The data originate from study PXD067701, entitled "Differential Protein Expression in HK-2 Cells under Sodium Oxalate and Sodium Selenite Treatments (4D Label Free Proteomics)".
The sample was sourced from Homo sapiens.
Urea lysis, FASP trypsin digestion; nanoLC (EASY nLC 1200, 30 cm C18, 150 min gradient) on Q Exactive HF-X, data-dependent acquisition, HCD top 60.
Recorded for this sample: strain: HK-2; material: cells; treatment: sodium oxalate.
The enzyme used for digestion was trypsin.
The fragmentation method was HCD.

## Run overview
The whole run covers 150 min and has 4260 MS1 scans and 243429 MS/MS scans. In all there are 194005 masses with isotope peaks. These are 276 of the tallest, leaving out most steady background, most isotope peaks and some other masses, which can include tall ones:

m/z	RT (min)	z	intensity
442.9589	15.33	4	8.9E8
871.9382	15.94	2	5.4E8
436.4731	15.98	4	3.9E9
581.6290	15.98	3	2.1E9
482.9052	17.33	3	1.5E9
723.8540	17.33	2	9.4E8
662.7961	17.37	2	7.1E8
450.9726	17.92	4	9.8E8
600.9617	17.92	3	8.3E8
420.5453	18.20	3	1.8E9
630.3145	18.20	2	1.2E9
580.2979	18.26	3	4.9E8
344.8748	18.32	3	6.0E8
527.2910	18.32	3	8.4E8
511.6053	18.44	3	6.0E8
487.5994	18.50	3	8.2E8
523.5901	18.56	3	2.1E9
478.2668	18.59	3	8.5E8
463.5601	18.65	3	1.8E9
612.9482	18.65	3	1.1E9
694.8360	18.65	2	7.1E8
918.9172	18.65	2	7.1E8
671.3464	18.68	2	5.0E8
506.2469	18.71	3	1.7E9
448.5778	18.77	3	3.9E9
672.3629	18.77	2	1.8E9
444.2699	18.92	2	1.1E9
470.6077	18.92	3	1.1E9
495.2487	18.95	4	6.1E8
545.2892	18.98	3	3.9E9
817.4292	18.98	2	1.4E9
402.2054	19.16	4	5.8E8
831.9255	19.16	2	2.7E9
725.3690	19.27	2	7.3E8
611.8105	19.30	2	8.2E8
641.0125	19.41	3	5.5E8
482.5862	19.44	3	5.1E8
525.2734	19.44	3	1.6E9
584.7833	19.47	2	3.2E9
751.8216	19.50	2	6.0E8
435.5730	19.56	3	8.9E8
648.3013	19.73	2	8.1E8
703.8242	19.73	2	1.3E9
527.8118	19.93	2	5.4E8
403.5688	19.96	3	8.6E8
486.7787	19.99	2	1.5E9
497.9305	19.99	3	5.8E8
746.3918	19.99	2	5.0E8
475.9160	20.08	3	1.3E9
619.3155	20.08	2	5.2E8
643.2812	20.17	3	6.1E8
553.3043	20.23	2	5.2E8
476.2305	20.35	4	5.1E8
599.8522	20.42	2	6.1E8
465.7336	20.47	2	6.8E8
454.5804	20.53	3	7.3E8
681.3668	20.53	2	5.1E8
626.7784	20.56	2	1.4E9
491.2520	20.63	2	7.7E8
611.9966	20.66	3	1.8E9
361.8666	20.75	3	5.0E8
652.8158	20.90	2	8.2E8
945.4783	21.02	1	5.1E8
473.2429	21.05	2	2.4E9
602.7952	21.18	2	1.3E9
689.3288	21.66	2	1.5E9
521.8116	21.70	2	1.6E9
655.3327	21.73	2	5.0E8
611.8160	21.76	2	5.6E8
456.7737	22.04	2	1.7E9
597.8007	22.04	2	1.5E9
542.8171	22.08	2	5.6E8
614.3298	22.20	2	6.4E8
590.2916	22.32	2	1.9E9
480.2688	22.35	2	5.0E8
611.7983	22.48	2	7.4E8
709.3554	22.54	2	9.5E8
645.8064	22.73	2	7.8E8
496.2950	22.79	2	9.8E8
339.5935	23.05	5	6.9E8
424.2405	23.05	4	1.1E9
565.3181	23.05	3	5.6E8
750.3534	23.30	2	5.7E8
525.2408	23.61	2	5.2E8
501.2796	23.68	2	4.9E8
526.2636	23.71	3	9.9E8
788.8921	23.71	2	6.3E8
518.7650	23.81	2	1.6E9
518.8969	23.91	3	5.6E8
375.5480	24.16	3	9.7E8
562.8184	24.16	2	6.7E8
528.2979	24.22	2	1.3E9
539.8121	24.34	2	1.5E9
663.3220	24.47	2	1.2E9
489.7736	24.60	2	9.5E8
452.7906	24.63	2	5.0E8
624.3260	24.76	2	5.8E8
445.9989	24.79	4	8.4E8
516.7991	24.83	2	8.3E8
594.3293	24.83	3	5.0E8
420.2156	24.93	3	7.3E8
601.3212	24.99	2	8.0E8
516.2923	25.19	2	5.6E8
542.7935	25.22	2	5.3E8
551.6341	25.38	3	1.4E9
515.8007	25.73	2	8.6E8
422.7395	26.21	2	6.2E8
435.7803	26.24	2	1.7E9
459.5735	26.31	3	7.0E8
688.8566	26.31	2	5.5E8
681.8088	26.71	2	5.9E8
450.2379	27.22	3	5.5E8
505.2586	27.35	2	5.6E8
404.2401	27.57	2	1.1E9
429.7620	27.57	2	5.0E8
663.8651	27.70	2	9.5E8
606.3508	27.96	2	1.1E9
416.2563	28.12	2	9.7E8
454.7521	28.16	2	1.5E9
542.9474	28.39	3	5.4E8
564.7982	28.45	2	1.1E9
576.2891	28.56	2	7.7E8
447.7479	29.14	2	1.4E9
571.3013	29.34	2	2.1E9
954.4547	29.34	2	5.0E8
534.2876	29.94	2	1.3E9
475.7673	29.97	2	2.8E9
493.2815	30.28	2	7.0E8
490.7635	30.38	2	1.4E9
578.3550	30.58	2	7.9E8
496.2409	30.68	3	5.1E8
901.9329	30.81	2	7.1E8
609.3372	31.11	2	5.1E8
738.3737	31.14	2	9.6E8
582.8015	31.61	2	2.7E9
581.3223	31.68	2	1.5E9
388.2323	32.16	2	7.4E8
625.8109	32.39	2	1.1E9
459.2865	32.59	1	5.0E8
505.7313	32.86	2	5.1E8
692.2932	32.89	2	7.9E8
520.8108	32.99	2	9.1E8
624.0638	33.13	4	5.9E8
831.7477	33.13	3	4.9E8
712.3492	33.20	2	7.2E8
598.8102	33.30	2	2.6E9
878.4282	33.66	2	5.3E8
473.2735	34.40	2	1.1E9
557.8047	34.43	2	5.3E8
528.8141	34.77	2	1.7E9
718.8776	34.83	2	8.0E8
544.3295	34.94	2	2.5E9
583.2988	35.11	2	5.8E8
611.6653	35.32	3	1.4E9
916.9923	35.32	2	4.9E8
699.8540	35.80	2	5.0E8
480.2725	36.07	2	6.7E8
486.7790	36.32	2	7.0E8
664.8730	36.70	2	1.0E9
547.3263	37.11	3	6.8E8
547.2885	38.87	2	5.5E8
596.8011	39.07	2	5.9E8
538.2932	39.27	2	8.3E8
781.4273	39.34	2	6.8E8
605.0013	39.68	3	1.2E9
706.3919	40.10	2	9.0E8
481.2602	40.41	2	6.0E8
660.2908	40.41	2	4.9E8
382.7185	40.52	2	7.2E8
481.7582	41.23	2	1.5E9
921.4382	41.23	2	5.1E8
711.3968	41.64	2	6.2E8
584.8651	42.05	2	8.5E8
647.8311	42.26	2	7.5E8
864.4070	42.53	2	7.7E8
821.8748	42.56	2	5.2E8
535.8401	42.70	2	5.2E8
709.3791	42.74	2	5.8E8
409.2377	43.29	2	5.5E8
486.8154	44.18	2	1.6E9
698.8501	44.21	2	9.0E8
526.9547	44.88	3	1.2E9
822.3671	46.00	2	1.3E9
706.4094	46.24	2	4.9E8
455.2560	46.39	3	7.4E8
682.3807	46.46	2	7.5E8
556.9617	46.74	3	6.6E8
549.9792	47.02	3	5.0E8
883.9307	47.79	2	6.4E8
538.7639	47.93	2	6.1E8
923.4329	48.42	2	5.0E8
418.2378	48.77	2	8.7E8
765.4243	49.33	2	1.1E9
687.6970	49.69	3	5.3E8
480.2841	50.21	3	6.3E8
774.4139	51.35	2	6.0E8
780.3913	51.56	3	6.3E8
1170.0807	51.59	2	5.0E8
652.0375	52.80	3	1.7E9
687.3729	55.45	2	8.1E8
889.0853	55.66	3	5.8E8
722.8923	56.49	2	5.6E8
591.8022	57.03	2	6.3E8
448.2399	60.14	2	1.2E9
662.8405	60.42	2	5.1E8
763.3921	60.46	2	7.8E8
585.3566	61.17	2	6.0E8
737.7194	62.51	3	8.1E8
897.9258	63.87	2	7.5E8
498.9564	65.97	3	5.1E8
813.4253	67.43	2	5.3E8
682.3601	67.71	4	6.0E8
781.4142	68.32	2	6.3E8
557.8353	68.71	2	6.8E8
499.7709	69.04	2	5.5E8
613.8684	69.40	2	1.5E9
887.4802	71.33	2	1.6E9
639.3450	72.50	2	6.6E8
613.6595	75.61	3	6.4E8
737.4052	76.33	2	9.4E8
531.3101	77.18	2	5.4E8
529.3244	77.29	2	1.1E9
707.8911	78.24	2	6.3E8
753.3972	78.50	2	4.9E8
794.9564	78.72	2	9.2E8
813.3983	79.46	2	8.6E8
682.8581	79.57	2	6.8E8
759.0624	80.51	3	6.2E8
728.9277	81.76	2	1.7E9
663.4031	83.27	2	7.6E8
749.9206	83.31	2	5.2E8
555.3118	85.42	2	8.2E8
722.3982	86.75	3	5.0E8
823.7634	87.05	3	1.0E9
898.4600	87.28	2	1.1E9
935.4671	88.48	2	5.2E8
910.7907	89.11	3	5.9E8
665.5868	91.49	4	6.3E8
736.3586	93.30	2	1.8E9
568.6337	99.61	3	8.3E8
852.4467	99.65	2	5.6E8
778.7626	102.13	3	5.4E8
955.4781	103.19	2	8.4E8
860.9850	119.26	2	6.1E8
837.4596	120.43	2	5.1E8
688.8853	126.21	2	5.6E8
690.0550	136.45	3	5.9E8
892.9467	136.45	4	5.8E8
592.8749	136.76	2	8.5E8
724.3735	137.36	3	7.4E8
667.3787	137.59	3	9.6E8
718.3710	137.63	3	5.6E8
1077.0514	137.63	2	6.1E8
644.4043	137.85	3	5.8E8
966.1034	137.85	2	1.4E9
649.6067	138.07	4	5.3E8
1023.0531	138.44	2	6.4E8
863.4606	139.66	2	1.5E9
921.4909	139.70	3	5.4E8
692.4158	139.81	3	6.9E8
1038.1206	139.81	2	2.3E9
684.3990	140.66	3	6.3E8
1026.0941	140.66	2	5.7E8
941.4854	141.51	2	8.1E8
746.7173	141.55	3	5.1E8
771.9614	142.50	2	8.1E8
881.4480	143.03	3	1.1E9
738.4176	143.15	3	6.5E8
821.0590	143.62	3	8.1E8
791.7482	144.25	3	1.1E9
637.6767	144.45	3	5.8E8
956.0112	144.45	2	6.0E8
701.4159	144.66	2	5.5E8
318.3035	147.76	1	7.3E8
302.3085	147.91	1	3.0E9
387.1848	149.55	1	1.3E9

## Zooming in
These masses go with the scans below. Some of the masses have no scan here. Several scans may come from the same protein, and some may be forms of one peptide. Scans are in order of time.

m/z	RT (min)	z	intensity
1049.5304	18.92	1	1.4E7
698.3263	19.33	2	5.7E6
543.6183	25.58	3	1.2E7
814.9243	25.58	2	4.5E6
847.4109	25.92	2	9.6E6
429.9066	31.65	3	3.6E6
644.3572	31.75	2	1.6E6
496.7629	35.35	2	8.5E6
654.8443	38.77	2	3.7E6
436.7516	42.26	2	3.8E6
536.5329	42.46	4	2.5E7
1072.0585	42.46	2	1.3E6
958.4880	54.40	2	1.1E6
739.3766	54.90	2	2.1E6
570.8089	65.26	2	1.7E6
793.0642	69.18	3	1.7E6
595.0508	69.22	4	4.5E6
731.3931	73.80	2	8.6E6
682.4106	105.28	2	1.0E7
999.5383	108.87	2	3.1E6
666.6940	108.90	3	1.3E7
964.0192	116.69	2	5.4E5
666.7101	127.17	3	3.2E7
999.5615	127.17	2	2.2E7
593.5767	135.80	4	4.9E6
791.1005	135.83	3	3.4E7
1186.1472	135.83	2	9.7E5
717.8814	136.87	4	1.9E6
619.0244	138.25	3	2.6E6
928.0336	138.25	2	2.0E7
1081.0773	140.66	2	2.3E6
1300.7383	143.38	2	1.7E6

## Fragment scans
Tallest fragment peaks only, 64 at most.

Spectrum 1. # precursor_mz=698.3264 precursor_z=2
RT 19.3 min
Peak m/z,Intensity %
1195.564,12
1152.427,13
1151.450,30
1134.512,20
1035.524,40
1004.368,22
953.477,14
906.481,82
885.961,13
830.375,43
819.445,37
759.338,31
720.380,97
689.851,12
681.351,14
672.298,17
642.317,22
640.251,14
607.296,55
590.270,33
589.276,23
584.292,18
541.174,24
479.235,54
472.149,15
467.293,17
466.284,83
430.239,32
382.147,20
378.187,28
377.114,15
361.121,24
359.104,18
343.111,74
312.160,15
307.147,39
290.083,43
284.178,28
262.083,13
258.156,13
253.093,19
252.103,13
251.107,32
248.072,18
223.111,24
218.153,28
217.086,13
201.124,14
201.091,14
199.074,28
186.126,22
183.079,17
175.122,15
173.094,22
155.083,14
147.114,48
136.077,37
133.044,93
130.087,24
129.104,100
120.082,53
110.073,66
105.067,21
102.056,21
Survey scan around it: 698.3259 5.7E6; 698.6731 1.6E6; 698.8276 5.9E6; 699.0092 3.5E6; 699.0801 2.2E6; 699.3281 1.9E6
Ion assignments:
102.056  a1
129.104  y1-H2O
130.087  y1-NH3
133.044  imm C(cam)
147.114  y1
173.094  a2
183.079  b2-H2O
201.091  b2
307.147  y2
343.111  b3-H2O
361.121  b3
378.187  y3
479.235  y4
589.276  y5-H2O
590.270  y5-NH3
607.296  y5
720.380  y6
819.445  y7
906.481  y8
1035.524  y9
1195.564  y10
What it could be:
- EAC[Carbamidomethyl]ESVIQTAC[Carbamidomethyl]K - 99%
Source protein: Golgi apparatus protein 1 (GLG1, Q92896)

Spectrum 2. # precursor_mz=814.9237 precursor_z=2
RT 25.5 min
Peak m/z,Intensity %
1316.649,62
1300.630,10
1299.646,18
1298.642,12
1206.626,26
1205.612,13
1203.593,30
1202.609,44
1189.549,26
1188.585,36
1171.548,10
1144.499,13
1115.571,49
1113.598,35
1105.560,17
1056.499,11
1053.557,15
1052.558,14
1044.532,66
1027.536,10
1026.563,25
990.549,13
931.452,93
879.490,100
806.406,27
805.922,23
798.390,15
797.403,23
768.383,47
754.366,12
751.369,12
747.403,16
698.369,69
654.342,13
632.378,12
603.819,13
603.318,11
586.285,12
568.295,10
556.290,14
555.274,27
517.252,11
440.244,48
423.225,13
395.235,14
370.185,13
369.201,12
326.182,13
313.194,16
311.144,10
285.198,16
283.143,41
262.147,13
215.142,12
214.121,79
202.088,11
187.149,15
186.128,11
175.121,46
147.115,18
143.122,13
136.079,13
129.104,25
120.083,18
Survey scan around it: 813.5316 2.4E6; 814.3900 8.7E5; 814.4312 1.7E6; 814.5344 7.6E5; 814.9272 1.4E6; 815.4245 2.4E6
Ion assignments:
136.079  imm Y
175.121  y1
186.128  a3
214.121  b3
313.194  b4
369.201  y3
440.244  y4
555.274  y5
654.342  y6
751.369  y7-NH3
768.383  y7
805.922  parent-H2O++
806.406  parent-NH3++
931.452  y8
1044.532  y9
1115.571  y10
1202.609  y11
1298.642  y12-H2O
1299.646  b14-H2O
1300.630  b14-NH3
1316.649  y12
What it could be:
- GGVVNSALYNVDAGHR - 99%
Source protein: Prohibitin 1 (PHB1, P35232)

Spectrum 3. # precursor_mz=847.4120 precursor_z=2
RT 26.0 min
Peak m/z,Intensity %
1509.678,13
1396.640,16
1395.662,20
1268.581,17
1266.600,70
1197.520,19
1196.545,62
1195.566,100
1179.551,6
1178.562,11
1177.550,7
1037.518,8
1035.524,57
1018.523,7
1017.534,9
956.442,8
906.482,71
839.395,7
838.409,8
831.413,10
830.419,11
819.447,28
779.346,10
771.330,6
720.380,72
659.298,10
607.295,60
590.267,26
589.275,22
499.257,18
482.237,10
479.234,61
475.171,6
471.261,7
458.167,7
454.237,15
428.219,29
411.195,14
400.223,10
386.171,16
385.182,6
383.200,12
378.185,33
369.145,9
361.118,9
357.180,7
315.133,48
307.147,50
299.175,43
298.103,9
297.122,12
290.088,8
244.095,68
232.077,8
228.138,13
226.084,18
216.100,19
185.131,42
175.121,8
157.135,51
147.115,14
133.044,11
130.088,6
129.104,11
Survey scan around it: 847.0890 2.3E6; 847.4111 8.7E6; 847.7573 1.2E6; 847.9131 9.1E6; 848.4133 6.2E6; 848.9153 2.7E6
Compared with scan 1, this peptide measures about 298.17 Da heavier. Recurring here: that scan's y3, y4, y5, y6, y7, y8, y9 and y10. Moved by the same mass: that scan's b2 to 499.257 (b5 here).
Ion assignments:
129.104  y1-H2O
130.088  y1-NH3
133.044  imm C(cam)
147.115  y1
157.135  a2
185.131  b2
216.100  NE-CO internal
226.084  NE-H2O internal
228.138  LN internal
232.077  AC[Carbamidomethyl] internal
244.095  NE internal
297.122  NEA-H2O internal
299.175  b3
307.147  y2
315.133  NEA internal
357.180  LNE internal
378.185  y3
400.223  a4
411.195  b4-NH3
428.219  b4
471.261  a5
479.234  y4
499.257  b5
590.267  y5-NH3
607.295  y5
720.380  y6
819.447  y7
838.409  parent-H2O++
906.482  y8
1035.524  y9
1177.550  y10-H2O
1195.566  y10
1266.600  y11
1509.678  y13
What it could be:
- ALNEAC[Carbamidomethyl]ESVIQTAC[Carbamidomethyl]K - 99%
Source protein: Golgi apparatus protein 1 (GLG1, Q92896)

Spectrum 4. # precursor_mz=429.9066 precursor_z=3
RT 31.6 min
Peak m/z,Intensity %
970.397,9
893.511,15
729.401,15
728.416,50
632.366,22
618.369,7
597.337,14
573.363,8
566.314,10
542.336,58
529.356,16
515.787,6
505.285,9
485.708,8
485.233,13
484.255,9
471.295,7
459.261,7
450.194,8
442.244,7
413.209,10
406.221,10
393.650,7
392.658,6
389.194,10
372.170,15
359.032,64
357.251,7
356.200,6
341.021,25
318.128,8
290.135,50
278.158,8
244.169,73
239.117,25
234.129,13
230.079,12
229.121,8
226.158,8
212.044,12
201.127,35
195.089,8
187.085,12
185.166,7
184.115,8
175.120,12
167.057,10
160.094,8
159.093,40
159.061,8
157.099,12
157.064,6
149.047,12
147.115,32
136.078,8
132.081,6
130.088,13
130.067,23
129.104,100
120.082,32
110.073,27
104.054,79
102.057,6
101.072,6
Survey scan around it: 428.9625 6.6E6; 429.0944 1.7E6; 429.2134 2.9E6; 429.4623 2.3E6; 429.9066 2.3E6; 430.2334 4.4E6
Ion assignments:
101.072  imm Q
104.054  imm M
110.073  imm H
120.082  imm F
129.104  a2
130.088  y1-NH3
147.115  y1
157.099  b2
278.158  y2
389.194  y3-NH3
406.221  y3
505.285  y4
515.787  y8++
566.314  y9++
618.369  y5
729.401  y6-NH3
893.511  y7
What it could be:
- GVTHFQLVQMK - 90%
Source protein: Golgi apparatus protein 1 (GLG1, Q92896)

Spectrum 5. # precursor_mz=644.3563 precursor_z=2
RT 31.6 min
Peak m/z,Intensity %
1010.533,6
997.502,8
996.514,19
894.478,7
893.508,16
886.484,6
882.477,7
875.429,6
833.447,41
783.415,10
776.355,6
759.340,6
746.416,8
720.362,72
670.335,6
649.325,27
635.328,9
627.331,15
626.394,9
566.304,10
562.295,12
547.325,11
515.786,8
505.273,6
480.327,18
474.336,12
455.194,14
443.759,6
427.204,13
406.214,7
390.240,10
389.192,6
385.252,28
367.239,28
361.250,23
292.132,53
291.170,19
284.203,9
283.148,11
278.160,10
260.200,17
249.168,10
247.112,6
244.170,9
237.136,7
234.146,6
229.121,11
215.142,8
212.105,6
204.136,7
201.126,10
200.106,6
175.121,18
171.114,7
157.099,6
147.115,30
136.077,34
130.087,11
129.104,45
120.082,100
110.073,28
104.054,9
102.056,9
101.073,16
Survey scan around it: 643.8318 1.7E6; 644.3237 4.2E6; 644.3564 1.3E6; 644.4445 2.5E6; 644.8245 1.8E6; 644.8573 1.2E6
Same neutral mass as scan 4, in a different charge state and at about the same time. Recurring here: scan 4's b2, y1, y3, y4, y7, y8++ and y9++.
Ion assignments:
101.073  imm Q
104.054  imm M
110.073  imm H
120.082  imm F
129.104  a2
130.087  y1-NH3
147.115  y1
157.099  b2
389.192  y3-NH3
406.214  y3
505.273  y4
515.786  y8++
562.295  b10-H2O++
566.304  y9++
670.335  b6
746.416  y6
783.415  b7
882.477  b8
893.508  y7
1010.533  b9
What it could be:
- GVTHFQLVQMK - 99%
Source protein: Golgi apparatus protein 1 (GLG1, Q92896)

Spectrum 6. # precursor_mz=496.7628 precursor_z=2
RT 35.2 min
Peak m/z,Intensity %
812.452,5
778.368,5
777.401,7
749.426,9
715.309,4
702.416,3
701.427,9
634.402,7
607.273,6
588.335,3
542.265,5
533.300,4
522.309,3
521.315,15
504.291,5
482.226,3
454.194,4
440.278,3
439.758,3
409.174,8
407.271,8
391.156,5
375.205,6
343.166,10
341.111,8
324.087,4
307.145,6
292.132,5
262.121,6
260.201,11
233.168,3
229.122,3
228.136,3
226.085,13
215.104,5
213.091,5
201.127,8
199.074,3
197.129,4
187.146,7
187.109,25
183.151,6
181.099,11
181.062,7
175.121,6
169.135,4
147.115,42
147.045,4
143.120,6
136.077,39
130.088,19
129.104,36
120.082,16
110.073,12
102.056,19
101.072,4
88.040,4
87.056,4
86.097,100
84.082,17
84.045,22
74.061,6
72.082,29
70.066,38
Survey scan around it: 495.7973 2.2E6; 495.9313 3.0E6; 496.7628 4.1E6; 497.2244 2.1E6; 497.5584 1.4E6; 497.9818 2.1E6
Ion assignments:
84.045  imm E-H2O
84.082  imm K-NH3
86.097  imm L/I
87.056  imm N
88.040  imm D
102.056  a1
120.082  imm F
129.104  y1-H2O
130.088  y1-NH3
147.115  y1
226.085  b2-H2O
260.201  y2
341.111  b3-H2O
343.166  NDL internal
375.205  LNF internal
407.271  y3
454.194  b4-H2O
504.291  y4-NH3
521.315  y4
634.402  y5
715.309  b6-H2O
749.426  y6
What it could be:
- ENDLNFIK - 99%
Source protein: Elongation factor 2 (EEF2, P13639)

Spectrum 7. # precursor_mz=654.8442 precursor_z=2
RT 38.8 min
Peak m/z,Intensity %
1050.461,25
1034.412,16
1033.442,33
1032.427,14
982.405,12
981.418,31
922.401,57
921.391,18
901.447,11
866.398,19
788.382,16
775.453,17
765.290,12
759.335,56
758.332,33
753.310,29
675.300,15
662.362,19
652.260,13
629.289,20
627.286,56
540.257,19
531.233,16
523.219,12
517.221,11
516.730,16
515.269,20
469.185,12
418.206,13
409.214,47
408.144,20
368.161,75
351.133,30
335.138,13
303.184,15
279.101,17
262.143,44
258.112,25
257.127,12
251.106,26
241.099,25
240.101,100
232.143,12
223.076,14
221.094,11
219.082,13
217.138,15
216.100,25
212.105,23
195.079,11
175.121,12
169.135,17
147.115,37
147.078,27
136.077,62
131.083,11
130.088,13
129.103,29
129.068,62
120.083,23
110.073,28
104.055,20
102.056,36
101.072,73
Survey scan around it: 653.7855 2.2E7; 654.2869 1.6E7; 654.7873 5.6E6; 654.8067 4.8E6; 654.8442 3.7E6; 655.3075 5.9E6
Ion assignments:
101.072  imm Q
102.056  imm E
129.103  y1-H2O
130.088  y1-NH3
136.077  imm Y
147.115  y1
221.094  b2
335.138  b3
662.362  y5
775.453  y6
What it could be:
- YGNAQIIEC[Carbamidomethyl]LK - 75%
Source protein: Golgi apparatus protein 1 (GLG1, Q92896), if the peptide is right

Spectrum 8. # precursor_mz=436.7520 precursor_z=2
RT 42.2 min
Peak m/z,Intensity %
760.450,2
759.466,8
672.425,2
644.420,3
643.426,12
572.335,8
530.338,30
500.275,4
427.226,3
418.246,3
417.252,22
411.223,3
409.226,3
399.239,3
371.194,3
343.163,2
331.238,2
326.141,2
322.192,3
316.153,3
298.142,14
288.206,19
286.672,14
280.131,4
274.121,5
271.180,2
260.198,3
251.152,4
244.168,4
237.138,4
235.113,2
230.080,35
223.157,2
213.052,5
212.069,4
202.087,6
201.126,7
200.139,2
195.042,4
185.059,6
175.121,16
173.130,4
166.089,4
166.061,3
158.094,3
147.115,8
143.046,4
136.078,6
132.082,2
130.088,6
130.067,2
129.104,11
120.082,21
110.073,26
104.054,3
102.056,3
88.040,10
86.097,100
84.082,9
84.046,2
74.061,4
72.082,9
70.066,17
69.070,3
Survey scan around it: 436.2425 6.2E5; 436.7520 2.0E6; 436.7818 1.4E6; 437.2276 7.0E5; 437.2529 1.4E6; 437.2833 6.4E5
Ion assignments:
84.046  imm E-H2O
86.097  imm L/I
88.040  imm D
102.056  imm E
158.094  y1-NH3
175.121  y1
202.087  a3
212.069  b3-H2O
230.080  b3
271.180  y2-NH3
288.206  y2
343.163  b4
399.239  y3-H2O
417.252  y3
530.338  y4
643.426  y5
What it could be:
- GDGLIELR - 99%
Source protein: Prohibitin 1 (PHB1, P35232)

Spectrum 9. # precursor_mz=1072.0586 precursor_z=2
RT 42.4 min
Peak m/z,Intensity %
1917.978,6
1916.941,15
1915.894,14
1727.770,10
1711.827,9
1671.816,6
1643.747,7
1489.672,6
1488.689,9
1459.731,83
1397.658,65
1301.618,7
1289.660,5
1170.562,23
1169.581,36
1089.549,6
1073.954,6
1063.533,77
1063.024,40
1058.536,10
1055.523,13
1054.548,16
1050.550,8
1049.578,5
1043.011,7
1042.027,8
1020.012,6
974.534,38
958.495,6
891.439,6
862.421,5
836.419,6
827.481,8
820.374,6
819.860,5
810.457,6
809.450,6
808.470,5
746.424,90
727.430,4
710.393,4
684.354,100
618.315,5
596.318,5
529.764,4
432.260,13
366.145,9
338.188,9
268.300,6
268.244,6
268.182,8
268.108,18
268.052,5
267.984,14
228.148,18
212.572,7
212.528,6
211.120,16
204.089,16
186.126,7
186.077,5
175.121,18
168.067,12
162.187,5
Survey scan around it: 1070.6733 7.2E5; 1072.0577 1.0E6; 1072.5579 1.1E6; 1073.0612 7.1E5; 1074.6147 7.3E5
Ion assignments:
175.121  y1
186.126  KG internal
211.120  b2-NH3
228.148  b2
432.260  y4
618.315  y6
684.354  b6
746.424  y7
836.419  y16++
958.495  y18++
974.534  y9
1054.548  b10
1063.024  parent-H2O++
1063.533  parent-NH3++
1089.549  y10
1169.581  b11
1289.660  y12
1397.658  b13
1459.731  y14
1671.816  y16
1711.827  b16
What it could be:
- ARPFPDGLAEDIDKGEVSAR - 90%
Source protein: Elongation factor 2 (EEF2, P13639)

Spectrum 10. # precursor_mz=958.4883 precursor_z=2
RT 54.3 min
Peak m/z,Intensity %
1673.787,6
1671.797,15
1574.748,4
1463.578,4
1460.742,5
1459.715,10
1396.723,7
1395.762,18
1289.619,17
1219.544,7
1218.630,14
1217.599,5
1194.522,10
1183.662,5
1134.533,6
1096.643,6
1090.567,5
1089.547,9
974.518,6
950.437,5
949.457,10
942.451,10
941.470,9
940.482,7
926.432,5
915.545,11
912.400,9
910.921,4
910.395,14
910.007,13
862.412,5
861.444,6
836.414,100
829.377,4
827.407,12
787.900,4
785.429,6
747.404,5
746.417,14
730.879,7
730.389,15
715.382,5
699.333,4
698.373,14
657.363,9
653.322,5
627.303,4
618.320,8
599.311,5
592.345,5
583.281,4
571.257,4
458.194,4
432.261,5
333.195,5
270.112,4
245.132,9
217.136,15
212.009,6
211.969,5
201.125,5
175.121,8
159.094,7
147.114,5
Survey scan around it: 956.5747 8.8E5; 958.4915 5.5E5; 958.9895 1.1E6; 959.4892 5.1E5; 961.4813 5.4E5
Relative to scan 9, this peptide measures about 227.14 Da lighter. The peaks in common include scan 9's y4, y6, y7, y9, y10, y14, y16 and y16++. Moved by the same mass: that scan's b10 to 827.407 (b8 here).
Ion assignments:
175.121  y1
217.136  a2
245.132  b2
333.195  y3
432.261  y4
618.320  y6
627.303  b6
746.417  y7
787.900  y15++
827.407  b8
836.414  y16++
861.444  y8
862.412  b17-H2O++
949.457  parent-H2O++
974.518  y9
1089.547  y10
1289.619  y12
1459.715  y14
1574.748  y15
1671.797  y16
What it could be:
- PFPDGLAEDIDKGEVSAR - 99%
Source protein: Elongation factor 2 (EEF2, P13639)

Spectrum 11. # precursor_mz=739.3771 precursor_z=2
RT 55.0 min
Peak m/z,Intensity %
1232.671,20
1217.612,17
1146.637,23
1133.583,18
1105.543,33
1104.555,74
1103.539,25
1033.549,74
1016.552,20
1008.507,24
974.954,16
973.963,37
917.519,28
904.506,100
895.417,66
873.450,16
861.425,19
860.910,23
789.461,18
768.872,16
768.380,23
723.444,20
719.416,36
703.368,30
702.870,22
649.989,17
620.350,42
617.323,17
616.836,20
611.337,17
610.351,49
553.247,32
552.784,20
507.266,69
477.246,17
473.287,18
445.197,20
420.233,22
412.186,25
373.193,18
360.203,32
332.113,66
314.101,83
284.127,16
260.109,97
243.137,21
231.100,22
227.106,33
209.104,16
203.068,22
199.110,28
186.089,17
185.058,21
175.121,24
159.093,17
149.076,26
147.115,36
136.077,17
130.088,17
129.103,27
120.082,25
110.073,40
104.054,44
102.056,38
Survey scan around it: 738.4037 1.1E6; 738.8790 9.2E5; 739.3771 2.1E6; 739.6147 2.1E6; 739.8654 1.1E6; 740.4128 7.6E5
Ion assignments:
102.056  imm E
129.103  y1-H2O
130.088  y1-NH3
147.115  y1
185.058  b2-H2O
203.068  b2
314.101  b3-H2O
332.113  b3
420.233  y3
445.197  b4
507.266  y4
620.350  y5
719.416  y6
904.506  y8
1033.549  y9
1146.637  y10
What it could be:
- DSELEGQVISC[Carbamidomethyl]LK - 99%
Source protein: Golgi apparatus protein 1 (GLG1, Q92896)

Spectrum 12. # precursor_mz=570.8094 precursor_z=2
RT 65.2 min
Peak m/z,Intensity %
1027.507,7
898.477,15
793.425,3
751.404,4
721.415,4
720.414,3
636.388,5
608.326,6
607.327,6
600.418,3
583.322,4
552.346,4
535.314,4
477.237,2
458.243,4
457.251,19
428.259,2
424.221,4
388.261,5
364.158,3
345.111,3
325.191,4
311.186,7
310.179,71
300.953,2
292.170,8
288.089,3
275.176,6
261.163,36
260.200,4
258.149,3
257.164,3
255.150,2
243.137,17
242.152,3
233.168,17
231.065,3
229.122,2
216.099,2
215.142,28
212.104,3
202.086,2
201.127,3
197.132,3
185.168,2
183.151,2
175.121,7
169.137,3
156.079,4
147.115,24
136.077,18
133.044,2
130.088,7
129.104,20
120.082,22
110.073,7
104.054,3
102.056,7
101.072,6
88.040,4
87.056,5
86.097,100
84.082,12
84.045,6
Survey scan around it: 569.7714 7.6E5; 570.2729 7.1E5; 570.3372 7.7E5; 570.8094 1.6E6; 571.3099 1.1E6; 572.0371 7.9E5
Ion assignments:
84.045  imm E-H2O
84.082  imm K-NH3
86.097  imm L/I
88.040  imm D
101.072  imm Q
102.056  imm E
120.082  imm F
129.104  y1-H2O
130.088  y1-NH3
147.115  y1
215.142  a2
233.168  FI-CO internal
242.152  IQ internal
243.137  b2
257.164  y2-H2O
258.149  y2-NH3
261.163  FI internal
275.176  y2
310.179  y5-NH3++
364.158  FDT internal
388.261  y3
477.237  DTFI internal
636.388  y5
751.404  y6
898.477  y7
1027.507  y8
What it could be:
- IEFDTFIQK - 99%
Source protein: Vesicle-trafficking protein SEC22b (SEC22B, O75396)

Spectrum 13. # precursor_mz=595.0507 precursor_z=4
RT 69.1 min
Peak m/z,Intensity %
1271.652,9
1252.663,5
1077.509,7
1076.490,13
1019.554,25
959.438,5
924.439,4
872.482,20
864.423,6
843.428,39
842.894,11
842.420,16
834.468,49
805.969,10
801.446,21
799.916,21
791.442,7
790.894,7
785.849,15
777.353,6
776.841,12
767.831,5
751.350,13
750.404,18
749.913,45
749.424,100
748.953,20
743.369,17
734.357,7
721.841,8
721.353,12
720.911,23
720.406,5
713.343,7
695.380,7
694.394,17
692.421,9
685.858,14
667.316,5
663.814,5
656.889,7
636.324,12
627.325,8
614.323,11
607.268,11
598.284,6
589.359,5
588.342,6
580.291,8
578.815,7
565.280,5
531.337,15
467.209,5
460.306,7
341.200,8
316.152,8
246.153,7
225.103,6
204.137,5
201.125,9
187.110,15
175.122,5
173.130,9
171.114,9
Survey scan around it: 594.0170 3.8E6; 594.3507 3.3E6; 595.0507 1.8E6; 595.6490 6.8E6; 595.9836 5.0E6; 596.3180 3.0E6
Ion assignments:
187.110  y2-NH3
204.137  y2
341.200  y3
531.337  b5
580.291  y5-H2O
598.284  y5
607.268  y10++
663.814  y11++
685.858  b12-H2O++
694.394  b6
776.841  y13-H2O++
785.849  y13++
959.438  y16++
1076.490  y9
What it could be:
- KLAFAYLEDLHSEFDEQHGK - 90%
Source protein: Vesicle-trafficking protein SEC22b (SEC22B, O75396)

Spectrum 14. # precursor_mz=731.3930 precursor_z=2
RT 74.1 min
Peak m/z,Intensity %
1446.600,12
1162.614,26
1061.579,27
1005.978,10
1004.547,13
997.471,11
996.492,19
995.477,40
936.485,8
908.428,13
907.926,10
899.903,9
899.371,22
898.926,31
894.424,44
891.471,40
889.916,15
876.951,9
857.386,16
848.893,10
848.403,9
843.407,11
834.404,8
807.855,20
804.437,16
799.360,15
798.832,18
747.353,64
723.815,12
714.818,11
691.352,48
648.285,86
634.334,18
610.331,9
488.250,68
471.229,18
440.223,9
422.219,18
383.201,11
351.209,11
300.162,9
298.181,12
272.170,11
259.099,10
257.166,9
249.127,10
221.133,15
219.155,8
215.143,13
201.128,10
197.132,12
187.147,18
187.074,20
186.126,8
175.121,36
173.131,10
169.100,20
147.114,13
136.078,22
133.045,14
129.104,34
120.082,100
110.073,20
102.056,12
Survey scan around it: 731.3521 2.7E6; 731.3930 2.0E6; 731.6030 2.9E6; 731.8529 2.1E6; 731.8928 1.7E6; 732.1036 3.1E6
Ion assignments:
102.056  a1
120.082  imm F
129.104  y1-H2O
147.114  y1
187.074  b2
257.166  y2-H2O
300.162  b3
383.201  b4-H2O
440.223  b5-H2O
634.334  y5
691.352  y6
804.437  y7
891.471  y8
1004.547  y9
1061.579  y10
What it could be:
- EGLTGLSIGPDFQK - 99%
Source protein: Calponin-2 (CNN2, Q99439)

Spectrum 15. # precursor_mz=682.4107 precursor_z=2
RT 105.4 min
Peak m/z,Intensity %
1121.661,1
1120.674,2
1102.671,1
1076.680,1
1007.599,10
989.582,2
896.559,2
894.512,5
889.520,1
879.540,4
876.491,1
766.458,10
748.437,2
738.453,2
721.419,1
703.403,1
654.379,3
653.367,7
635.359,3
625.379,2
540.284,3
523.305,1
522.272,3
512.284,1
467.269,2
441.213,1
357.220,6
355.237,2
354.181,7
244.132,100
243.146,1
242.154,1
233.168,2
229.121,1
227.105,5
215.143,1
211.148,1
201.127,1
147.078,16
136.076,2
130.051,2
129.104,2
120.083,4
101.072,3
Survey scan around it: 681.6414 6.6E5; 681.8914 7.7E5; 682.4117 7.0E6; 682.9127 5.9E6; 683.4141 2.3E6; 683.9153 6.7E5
Ion assignments:
101.072  imm Q
130.051  y1-NH3
147.078  y1
211.148  b2
227.105  y2-NH3
242.154  LQ internal
244.132  y2
354.181  PAGQ internal
355.237  LLQ internal
357.220  y3
441.213  PAGQS internal
467.269  b5
540.284  PAGQSV internal
625.379  a7
635.359  b7-H2O
653.367  b7
748.437  b8-H2O
766.458  b8
879.540  b9
989.582  b10-H2O
1007.599  b10
1102.671  b11-H2O
1120.674  b11
What it could be:
- LPAGQSVLLQLPQ - 99%
Source protein: Prohibitin 1 (PHB1, P35232)

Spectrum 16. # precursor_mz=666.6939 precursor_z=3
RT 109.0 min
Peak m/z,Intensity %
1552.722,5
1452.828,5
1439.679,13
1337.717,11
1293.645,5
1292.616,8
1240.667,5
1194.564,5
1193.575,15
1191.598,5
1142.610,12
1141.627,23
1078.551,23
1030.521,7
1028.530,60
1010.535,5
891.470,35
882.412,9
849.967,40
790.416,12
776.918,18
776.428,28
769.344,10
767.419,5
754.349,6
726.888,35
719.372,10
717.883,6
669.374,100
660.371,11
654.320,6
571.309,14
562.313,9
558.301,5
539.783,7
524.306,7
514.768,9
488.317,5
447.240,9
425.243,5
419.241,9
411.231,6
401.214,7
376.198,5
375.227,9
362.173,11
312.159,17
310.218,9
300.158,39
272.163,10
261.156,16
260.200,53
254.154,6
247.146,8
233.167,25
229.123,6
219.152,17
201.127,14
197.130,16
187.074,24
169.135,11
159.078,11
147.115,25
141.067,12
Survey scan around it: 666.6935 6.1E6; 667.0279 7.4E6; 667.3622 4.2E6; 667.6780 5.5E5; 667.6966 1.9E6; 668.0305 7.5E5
Ion assignments:
147.115  y1
159.078  a2
169.135  PV-CO internal
187.074  b2
197.130  PV internal
219.152  FV-CO internal
247.146  FV internal
260.200  y2
272.163  a3
300.158  b3
310.218  PVL internal
312.159  VDP internal
362.173  FVD internal
375.227  y3
411.231  VDPV internal
425.243  DPVL internal
488.317  y4
514.768  y9++
562.313  y10-H2O++
571.309  y10++
660.371  y12-H2O++
669.374  y12++
717.883  y13-H2O++
719.372  y6
726.888  y13++
767.419  y14-H2O++
776.428  y14++
790.416  y7
849.967  y15++
891.470  y8
1010.535  y9-H2O
1028.530  y9
1141.627  y10
1240.667  y11
1337.717  y12
What it could be:
- ADIFVDPVLHTAC[Carbamidomethyl]ALDIK - 99%
Source protein: Golgi apparatus protein 1 (GLG1, Q92896)

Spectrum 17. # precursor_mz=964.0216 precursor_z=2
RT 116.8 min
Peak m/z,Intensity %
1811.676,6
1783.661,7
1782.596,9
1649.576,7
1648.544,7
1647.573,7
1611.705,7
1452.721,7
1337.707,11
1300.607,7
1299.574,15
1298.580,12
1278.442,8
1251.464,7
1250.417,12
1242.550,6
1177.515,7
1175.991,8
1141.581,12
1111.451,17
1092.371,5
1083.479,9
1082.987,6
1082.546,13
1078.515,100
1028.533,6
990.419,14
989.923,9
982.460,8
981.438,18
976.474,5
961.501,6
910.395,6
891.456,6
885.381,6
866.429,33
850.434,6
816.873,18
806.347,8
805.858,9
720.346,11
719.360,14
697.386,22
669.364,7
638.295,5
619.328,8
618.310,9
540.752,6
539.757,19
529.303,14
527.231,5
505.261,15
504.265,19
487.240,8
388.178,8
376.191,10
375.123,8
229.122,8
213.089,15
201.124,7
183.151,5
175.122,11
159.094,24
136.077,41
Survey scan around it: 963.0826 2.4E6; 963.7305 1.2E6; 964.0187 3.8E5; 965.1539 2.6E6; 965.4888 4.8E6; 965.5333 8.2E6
Against scan 16, this peptide measures about 71.03 Da lighter. The peaks in common include that scan's y8, y9, y12 and y12++. Shifted by that mass: that scan's b3 to 229.122 (b2 here).
Ion assignments:
201.124  a2
229.122  b2
376.191  b3
669.364  y12++
720.346  b13++
891.456  y8
1028.533  y9
1141.581  y10
1337.707  y12
What it could be:
- DIFVDPVLHTAC[Carbamidomethyl]ALDIK - 55%
Source protein: Golgi apparatus protein 1 (GLG1, Q92896), if the peptide is right

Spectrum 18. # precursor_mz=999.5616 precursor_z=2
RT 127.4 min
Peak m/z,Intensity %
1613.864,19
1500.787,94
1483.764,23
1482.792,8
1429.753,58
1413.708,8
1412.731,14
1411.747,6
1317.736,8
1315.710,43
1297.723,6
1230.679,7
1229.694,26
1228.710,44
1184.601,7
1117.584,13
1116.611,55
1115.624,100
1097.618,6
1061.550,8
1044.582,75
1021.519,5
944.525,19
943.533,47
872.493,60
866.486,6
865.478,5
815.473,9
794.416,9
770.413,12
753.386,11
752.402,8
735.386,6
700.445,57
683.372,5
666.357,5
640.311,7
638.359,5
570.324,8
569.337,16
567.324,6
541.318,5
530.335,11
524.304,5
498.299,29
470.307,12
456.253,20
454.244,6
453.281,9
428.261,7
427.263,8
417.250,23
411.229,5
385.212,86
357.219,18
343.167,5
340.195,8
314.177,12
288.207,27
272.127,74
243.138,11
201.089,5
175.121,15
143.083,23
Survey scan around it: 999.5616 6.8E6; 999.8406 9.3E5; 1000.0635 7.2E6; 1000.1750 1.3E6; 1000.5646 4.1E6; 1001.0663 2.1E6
Relative to scan 8, this peptide measures about 1125.62 Da heavier. The peaks in common include scan 8's y1, y2, y3 and y4.
Ion assignments:
143.083  b2
175.121  y1
201.089  AE internal
243.138  EL internal
272.127  b3
288.207  y2
314.177  AEL internal
343.167  GDGL internal
357.219  a4
385.212  b4
417.250  y3
427.263  AELI internal
498.299  b5
530.335  y4
569.337  b6
666.357  b7-NH3
683.372  b7
700.445  y6
752.402  b8-H2O
753.386  b8-NH3
770.413  b8
815.473  y7
865.478  b9-H2O
872.493  y8
943.533  y9
1044.582  y10
1097.618  y11-H2O
1115.624  y11
1228.710  y12
1297.723  y13-H2O
1482.792  y15-H2O
What it could be:
- AAELIANSLATAGDGLIELR - 99%
Source protein: Prohibitin 1 (PHB1, P35232)

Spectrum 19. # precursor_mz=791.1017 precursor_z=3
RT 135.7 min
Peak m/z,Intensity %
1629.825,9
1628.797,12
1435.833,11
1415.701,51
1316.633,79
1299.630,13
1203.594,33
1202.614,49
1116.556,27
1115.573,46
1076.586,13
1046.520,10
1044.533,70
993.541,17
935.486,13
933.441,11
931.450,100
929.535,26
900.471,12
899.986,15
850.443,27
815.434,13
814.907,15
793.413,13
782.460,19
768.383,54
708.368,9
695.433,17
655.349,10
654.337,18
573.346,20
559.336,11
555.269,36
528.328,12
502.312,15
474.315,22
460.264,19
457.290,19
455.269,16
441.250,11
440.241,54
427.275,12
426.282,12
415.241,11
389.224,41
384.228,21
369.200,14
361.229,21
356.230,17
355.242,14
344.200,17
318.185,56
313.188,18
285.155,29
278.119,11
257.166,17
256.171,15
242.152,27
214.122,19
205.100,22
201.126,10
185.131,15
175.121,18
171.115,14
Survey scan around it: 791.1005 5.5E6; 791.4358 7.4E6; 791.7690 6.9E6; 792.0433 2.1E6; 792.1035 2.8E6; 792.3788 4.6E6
Against scan 2, this peptide measures about 742.45 Da heavier. The peaks in common include scan 2's y5, y6, y7, y8, y9, y10, y11 and y12.
Ion assignments:
171.115  GL internal
175.121  y1
185.131  LA internal
205.100  b2
214.122  VN internal
242.152  GLA internal
256.171  ALA internal
278.119  YN internal
313.188  VVN internal
318.185  b3
361.229  a4
369.200  y3
389.224  b4
440.241  y4
474.315  a5
502.312  b5
555.269  y5
573.346  b6
654.337  y6
708.368  y13++
768.383  y7
782.460  b9-H2O
814.907  y16++
850.443  y17++
899.986  y18++
931.450  y8
935.486  y19++
1044.533  y9
1115.573  y10
1202.614  y11
1299.630  y12-NH3
1316.633  y12
1415.701  y13
1628.797  y16
What it could be:
- FGLALAVAGGVVNSALYNVDAGHR - 99%
Source protein: Prohibitin 1 (PHB1, P35232)

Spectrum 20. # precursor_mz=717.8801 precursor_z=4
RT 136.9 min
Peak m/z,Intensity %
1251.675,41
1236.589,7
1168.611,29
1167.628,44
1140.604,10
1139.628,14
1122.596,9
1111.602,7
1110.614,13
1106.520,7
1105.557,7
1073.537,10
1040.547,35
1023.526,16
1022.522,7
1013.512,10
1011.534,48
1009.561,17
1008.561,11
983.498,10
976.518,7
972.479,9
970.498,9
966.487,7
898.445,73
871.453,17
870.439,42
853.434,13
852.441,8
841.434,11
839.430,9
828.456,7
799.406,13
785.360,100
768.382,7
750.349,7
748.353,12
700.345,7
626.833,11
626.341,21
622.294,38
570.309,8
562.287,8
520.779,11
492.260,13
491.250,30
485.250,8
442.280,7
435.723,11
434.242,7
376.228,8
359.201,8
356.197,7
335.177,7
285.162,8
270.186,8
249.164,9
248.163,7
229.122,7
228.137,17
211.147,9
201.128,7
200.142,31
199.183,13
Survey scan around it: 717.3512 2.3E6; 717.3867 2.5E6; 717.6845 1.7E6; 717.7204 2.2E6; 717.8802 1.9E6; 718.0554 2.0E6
Ion assignments: nothing assigned
What it could be: unknown

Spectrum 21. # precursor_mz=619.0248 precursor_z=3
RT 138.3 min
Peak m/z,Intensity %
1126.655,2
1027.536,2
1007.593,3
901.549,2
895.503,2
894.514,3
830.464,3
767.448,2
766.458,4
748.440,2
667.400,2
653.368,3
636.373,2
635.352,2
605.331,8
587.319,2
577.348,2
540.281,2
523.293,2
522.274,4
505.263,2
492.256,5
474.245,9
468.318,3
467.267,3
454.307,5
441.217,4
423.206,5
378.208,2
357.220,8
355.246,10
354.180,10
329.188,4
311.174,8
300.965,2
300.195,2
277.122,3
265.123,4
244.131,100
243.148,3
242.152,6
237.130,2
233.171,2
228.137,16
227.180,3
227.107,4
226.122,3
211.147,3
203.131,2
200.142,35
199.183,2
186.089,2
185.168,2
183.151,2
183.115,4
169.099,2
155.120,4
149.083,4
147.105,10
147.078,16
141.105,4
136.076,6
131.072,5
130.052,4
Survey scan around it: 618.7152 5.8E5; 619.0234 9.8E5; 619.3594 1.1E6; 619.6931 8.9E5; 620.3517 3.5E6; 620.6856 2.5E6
Relative to scan 15, this peptide measures about 491.25 Da heavier. Shared peaks include that scan's y1, y2 and y3.
Ion assignments:
130.052  y1-NH3
136.076  imm Y
141.105  PA-CO internal
147.078  y1
169.099  PA internal
183.151  LP-CO internal
186.089  GQ internal
199.183  LL-CO internal
200.142  a2
211.147  LP internal
226.122  y2-H2O
227.107  y2-NH3
227.180  LL internal
228.137  b2
242.152  LQ internal
244.131  y2
265.123  TY internal
300.195  SVL internal
311.174  b3-H2O
329.188  b3
354.180  PAGQ internal
357.220  y3
378.208  ITY internal
441.217  PAGQS internal
454.307  VLLQ internal
467.267  y4-H2O
474.245  b4-H2O
492.256  b4
540.281  PAGQSV internal
587.319  b5-H2O
605.331  b5
830.464  b8
1007.593  y9-H2O
1027.536  b10-H2O
What it could be:
- NITYLPAGQSVLLQLPQ - 90%
Source protein: Prohibitin 1 (PHB1, P35232)

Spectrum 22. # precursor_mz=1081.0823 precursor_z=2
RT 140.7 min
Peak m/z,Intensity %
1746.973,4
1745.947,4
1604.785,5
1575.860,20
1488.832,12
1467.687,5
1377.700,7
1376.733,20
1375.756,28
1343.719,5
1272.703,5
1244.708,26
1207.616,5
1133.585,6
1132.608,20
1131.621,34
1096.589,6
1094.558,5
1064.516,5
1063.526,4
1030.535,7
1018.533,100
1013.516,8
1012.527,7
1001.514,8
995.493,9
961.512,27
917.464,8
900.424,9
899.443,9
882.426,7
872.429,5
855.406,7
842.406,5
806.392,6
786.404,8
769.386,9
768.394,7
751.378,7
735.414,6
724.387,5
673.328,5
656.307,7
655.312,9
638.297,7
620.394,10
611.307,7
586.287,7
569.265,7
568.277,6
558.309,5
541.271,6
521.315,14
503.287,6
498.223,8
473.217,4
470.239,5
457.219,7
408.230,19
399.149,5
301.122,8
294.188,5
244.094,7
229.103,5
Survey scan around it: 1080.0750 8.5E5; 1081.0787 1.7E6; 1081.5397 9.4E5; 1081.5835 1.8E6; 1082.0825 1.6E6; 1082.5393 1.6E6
Ion assignments:
244.094  NE internal
294.188  y2
408.230  y3
521.315  y4
568.277  b6-H2O
569.265  b6-NH3
586.287  b6
655.312  b7-H2O
656.307  b7-NH3
673.328  b7
735.414  y6
768.394  b8-H2O
769.386  b8-NH3
786.404  b8
899.443  b9-H2O
900.424  b9-NH3
917.464  b9
961.512  y8
1001.514  y9-NH3
1012.527  b10-H2O
1013.516  b10-NH3
1018.533  y9
1030.535  b10
1131.621  y10
1244.708  y11
1375.756  y12
1488.832  y13
1575.860  y14
What it could be:
- ATNEGLSLMLIGPEDVINFK - 99%
Source protein: ATP-dependent RNA helicase DDX24 (DDX24, Q9GZR7)

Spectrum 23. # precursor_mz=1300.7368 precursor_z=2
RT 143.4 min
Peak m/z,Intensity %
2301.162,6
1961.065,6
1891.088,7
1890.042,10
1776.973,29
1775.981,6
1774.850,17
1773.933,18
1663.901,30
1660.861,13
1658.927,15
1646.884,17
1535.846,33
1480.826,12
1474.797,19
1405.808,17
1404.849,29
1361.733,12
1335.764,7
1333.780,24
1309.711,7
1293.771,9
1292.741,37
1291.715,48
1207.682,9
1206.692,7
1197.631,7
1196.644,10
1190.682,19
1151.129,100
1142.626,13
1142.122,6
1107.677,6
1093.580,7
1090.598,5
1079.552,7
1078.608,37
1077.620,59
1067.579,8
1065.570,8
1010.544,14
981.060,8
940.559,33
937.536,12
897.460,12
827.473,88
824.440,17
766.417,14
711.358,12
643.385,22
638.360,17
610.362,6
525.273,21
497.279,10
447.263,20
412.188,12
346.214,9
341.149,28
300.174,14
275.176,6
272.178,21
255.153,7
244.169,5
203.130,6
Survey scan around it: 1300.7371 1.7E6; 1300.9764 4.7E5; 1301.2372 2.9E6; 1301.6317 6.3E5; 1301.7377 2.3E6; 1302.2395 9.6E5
Ion assignments:
272.178  a2
275.176  y2
300.174  b2
341.149  PAGD internal
346.214  y3
412.188  PAGDA internal
447.263  y4
497.279  PVTAQ internal
525.273  b5
643.385  y6
711.358  b7
824.440  b8
827.473  y8
937.536  b9
940.559  y9
981.060  y18++
1065.570  b10
1077.620  y10
1142.122  y22-H2O++
1142.626  y22-NH3++
1151.129  y22++
1190.682  y11
1196.644  b11
1207.682  y23++
1291.715  y12
1309.711  b12
1404.849  y13
1535.846  y14
1646.884  y15-NH3
1660.861  b15
1663.901  y15
1776.973  y16
What it could be:
- WLPAGDALLQMITIHLPSPVTAQK - 99%
Source protein: Elongation factor 2 (EEF2, P13639)

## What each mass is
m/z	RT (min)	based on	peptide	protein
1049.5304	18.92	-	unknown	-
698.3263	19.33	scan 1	EAC[Carbamidomethyl]ESVIQTAC[Carbamidomethyl]K	GLG1
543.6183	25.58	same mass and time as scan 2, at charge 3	GGVVNSALYNVDAGHR	PHB1
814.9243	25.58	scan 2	GGVVNSALYNVDAGHR	PHB1
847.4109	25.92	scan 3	ALNEAC[Carbamidomethyl]ESVIQTAC[Carbamidomethyl]K	GLG1
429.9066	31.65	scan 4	GVTHFQLVQMK	GLG1
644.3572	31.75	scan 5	GVTHFQLVQMK	GLG1
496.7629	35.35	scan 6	ENDLNFIK	EEF2
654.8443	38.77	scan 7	YGNAQIIEC[Carbamidomethyl]LK (uncertain)	GLG1, if the peptide is right
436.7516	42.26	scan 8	GDGLIELR	PHB1
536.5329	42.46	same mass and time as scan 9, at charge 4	ARPFPDGLAEDIDKGEVSAR	EEF2
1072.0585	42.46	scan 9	ARPFPDGLAEDIDKGEVSAR	EEF2
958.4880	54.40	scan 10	PFPDGLAEDIDKGEVSAR	EEF2
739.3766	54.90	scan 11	DSELEGQVISC[Carbamidomethyl]LK	GLG1
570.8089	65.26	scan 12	IEFDTFIQK	SEC22B
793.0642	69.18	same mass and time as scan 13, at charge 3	KLAFAYLEDLHSEFDEQHGK	SEC22B
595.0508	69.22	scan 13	KLAFAYLEDLHSEFDEQHGK	SEC22B
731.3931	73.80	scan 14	EGLTGLSIGPDFQK	CNN2
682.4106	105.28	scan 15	LPAGQSVLLQLPQ	PHB1
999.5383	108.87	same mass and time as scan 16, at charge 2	ADIFVDPVLHTAC[Carbamidomethyl]ALDIK	GLG1
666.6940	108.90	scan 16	ADIFVDPVLHTAC[Carbamidomethyl]ALDIK	GLG1
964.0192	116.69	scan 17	DIFVDPVLHTAC[Carbamidomethyl]ALDIK (uncertain)	GLG1, if the peptide is right
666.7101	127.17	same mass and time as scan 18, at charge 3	AAELIANSLATAGDGLIELR	PHB1
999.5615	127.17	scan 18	AAELIANSLATAGDGLIELR	PHB1
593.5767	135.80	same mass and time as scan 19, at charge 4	FGLALAVAGGVVNSALYNVDAGHR	PHB1
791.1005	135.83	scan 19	FGLALAVAGGVVNSALYNVDAGHR	PHB1
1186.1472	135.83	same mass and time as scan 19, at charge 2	FGLALAVAGGVVNSALYNVDAGHR	PHB1
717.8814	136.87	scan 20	unknown	-
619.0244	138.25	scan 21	NITYLPAGQSVLLQLPQ	PHB1
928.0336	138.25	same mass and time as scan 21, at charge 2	NITYLPAGQSVLLQLPQ	PHB1
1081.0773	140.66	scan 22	ATNEGLSLMLIGPEDVINFK	DDX24
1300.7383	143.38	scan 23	WLPAGDALLQMITIHLPSPVTAQK	EEF2

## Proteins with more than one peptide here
- Scans 1, 3, 4, 5, 11 and 16: 5 peptides of Golgi apparatus protein 1 (GLG1, Q92896). These scans cover residues 502-516, 737-747, 960-972 and 1059-1076 of its 1179 residues. Scans 7 and 17 may belong here too.
- Scans 2, 8, 15, 18, 19 and 21: 6 peptides of Prohibitin 1 (PHB1, P35232). These scans cover residues 12-35, 220-239 and 256-272 of its 272 residues.
- Scans 6, 9, 10 and 23: 4 peptides of Elongation factor 2 (EEF2, P13639). These scans cover residues 83-90, 343-366 and 606-625 of its 858 residues.
- Scans 12 and 13: 2 peptides of Vesicle-trafficking protein SEC22b (SEC22B, O75396). These scans cover residues 82-101 and 113-121 of its 215 residues.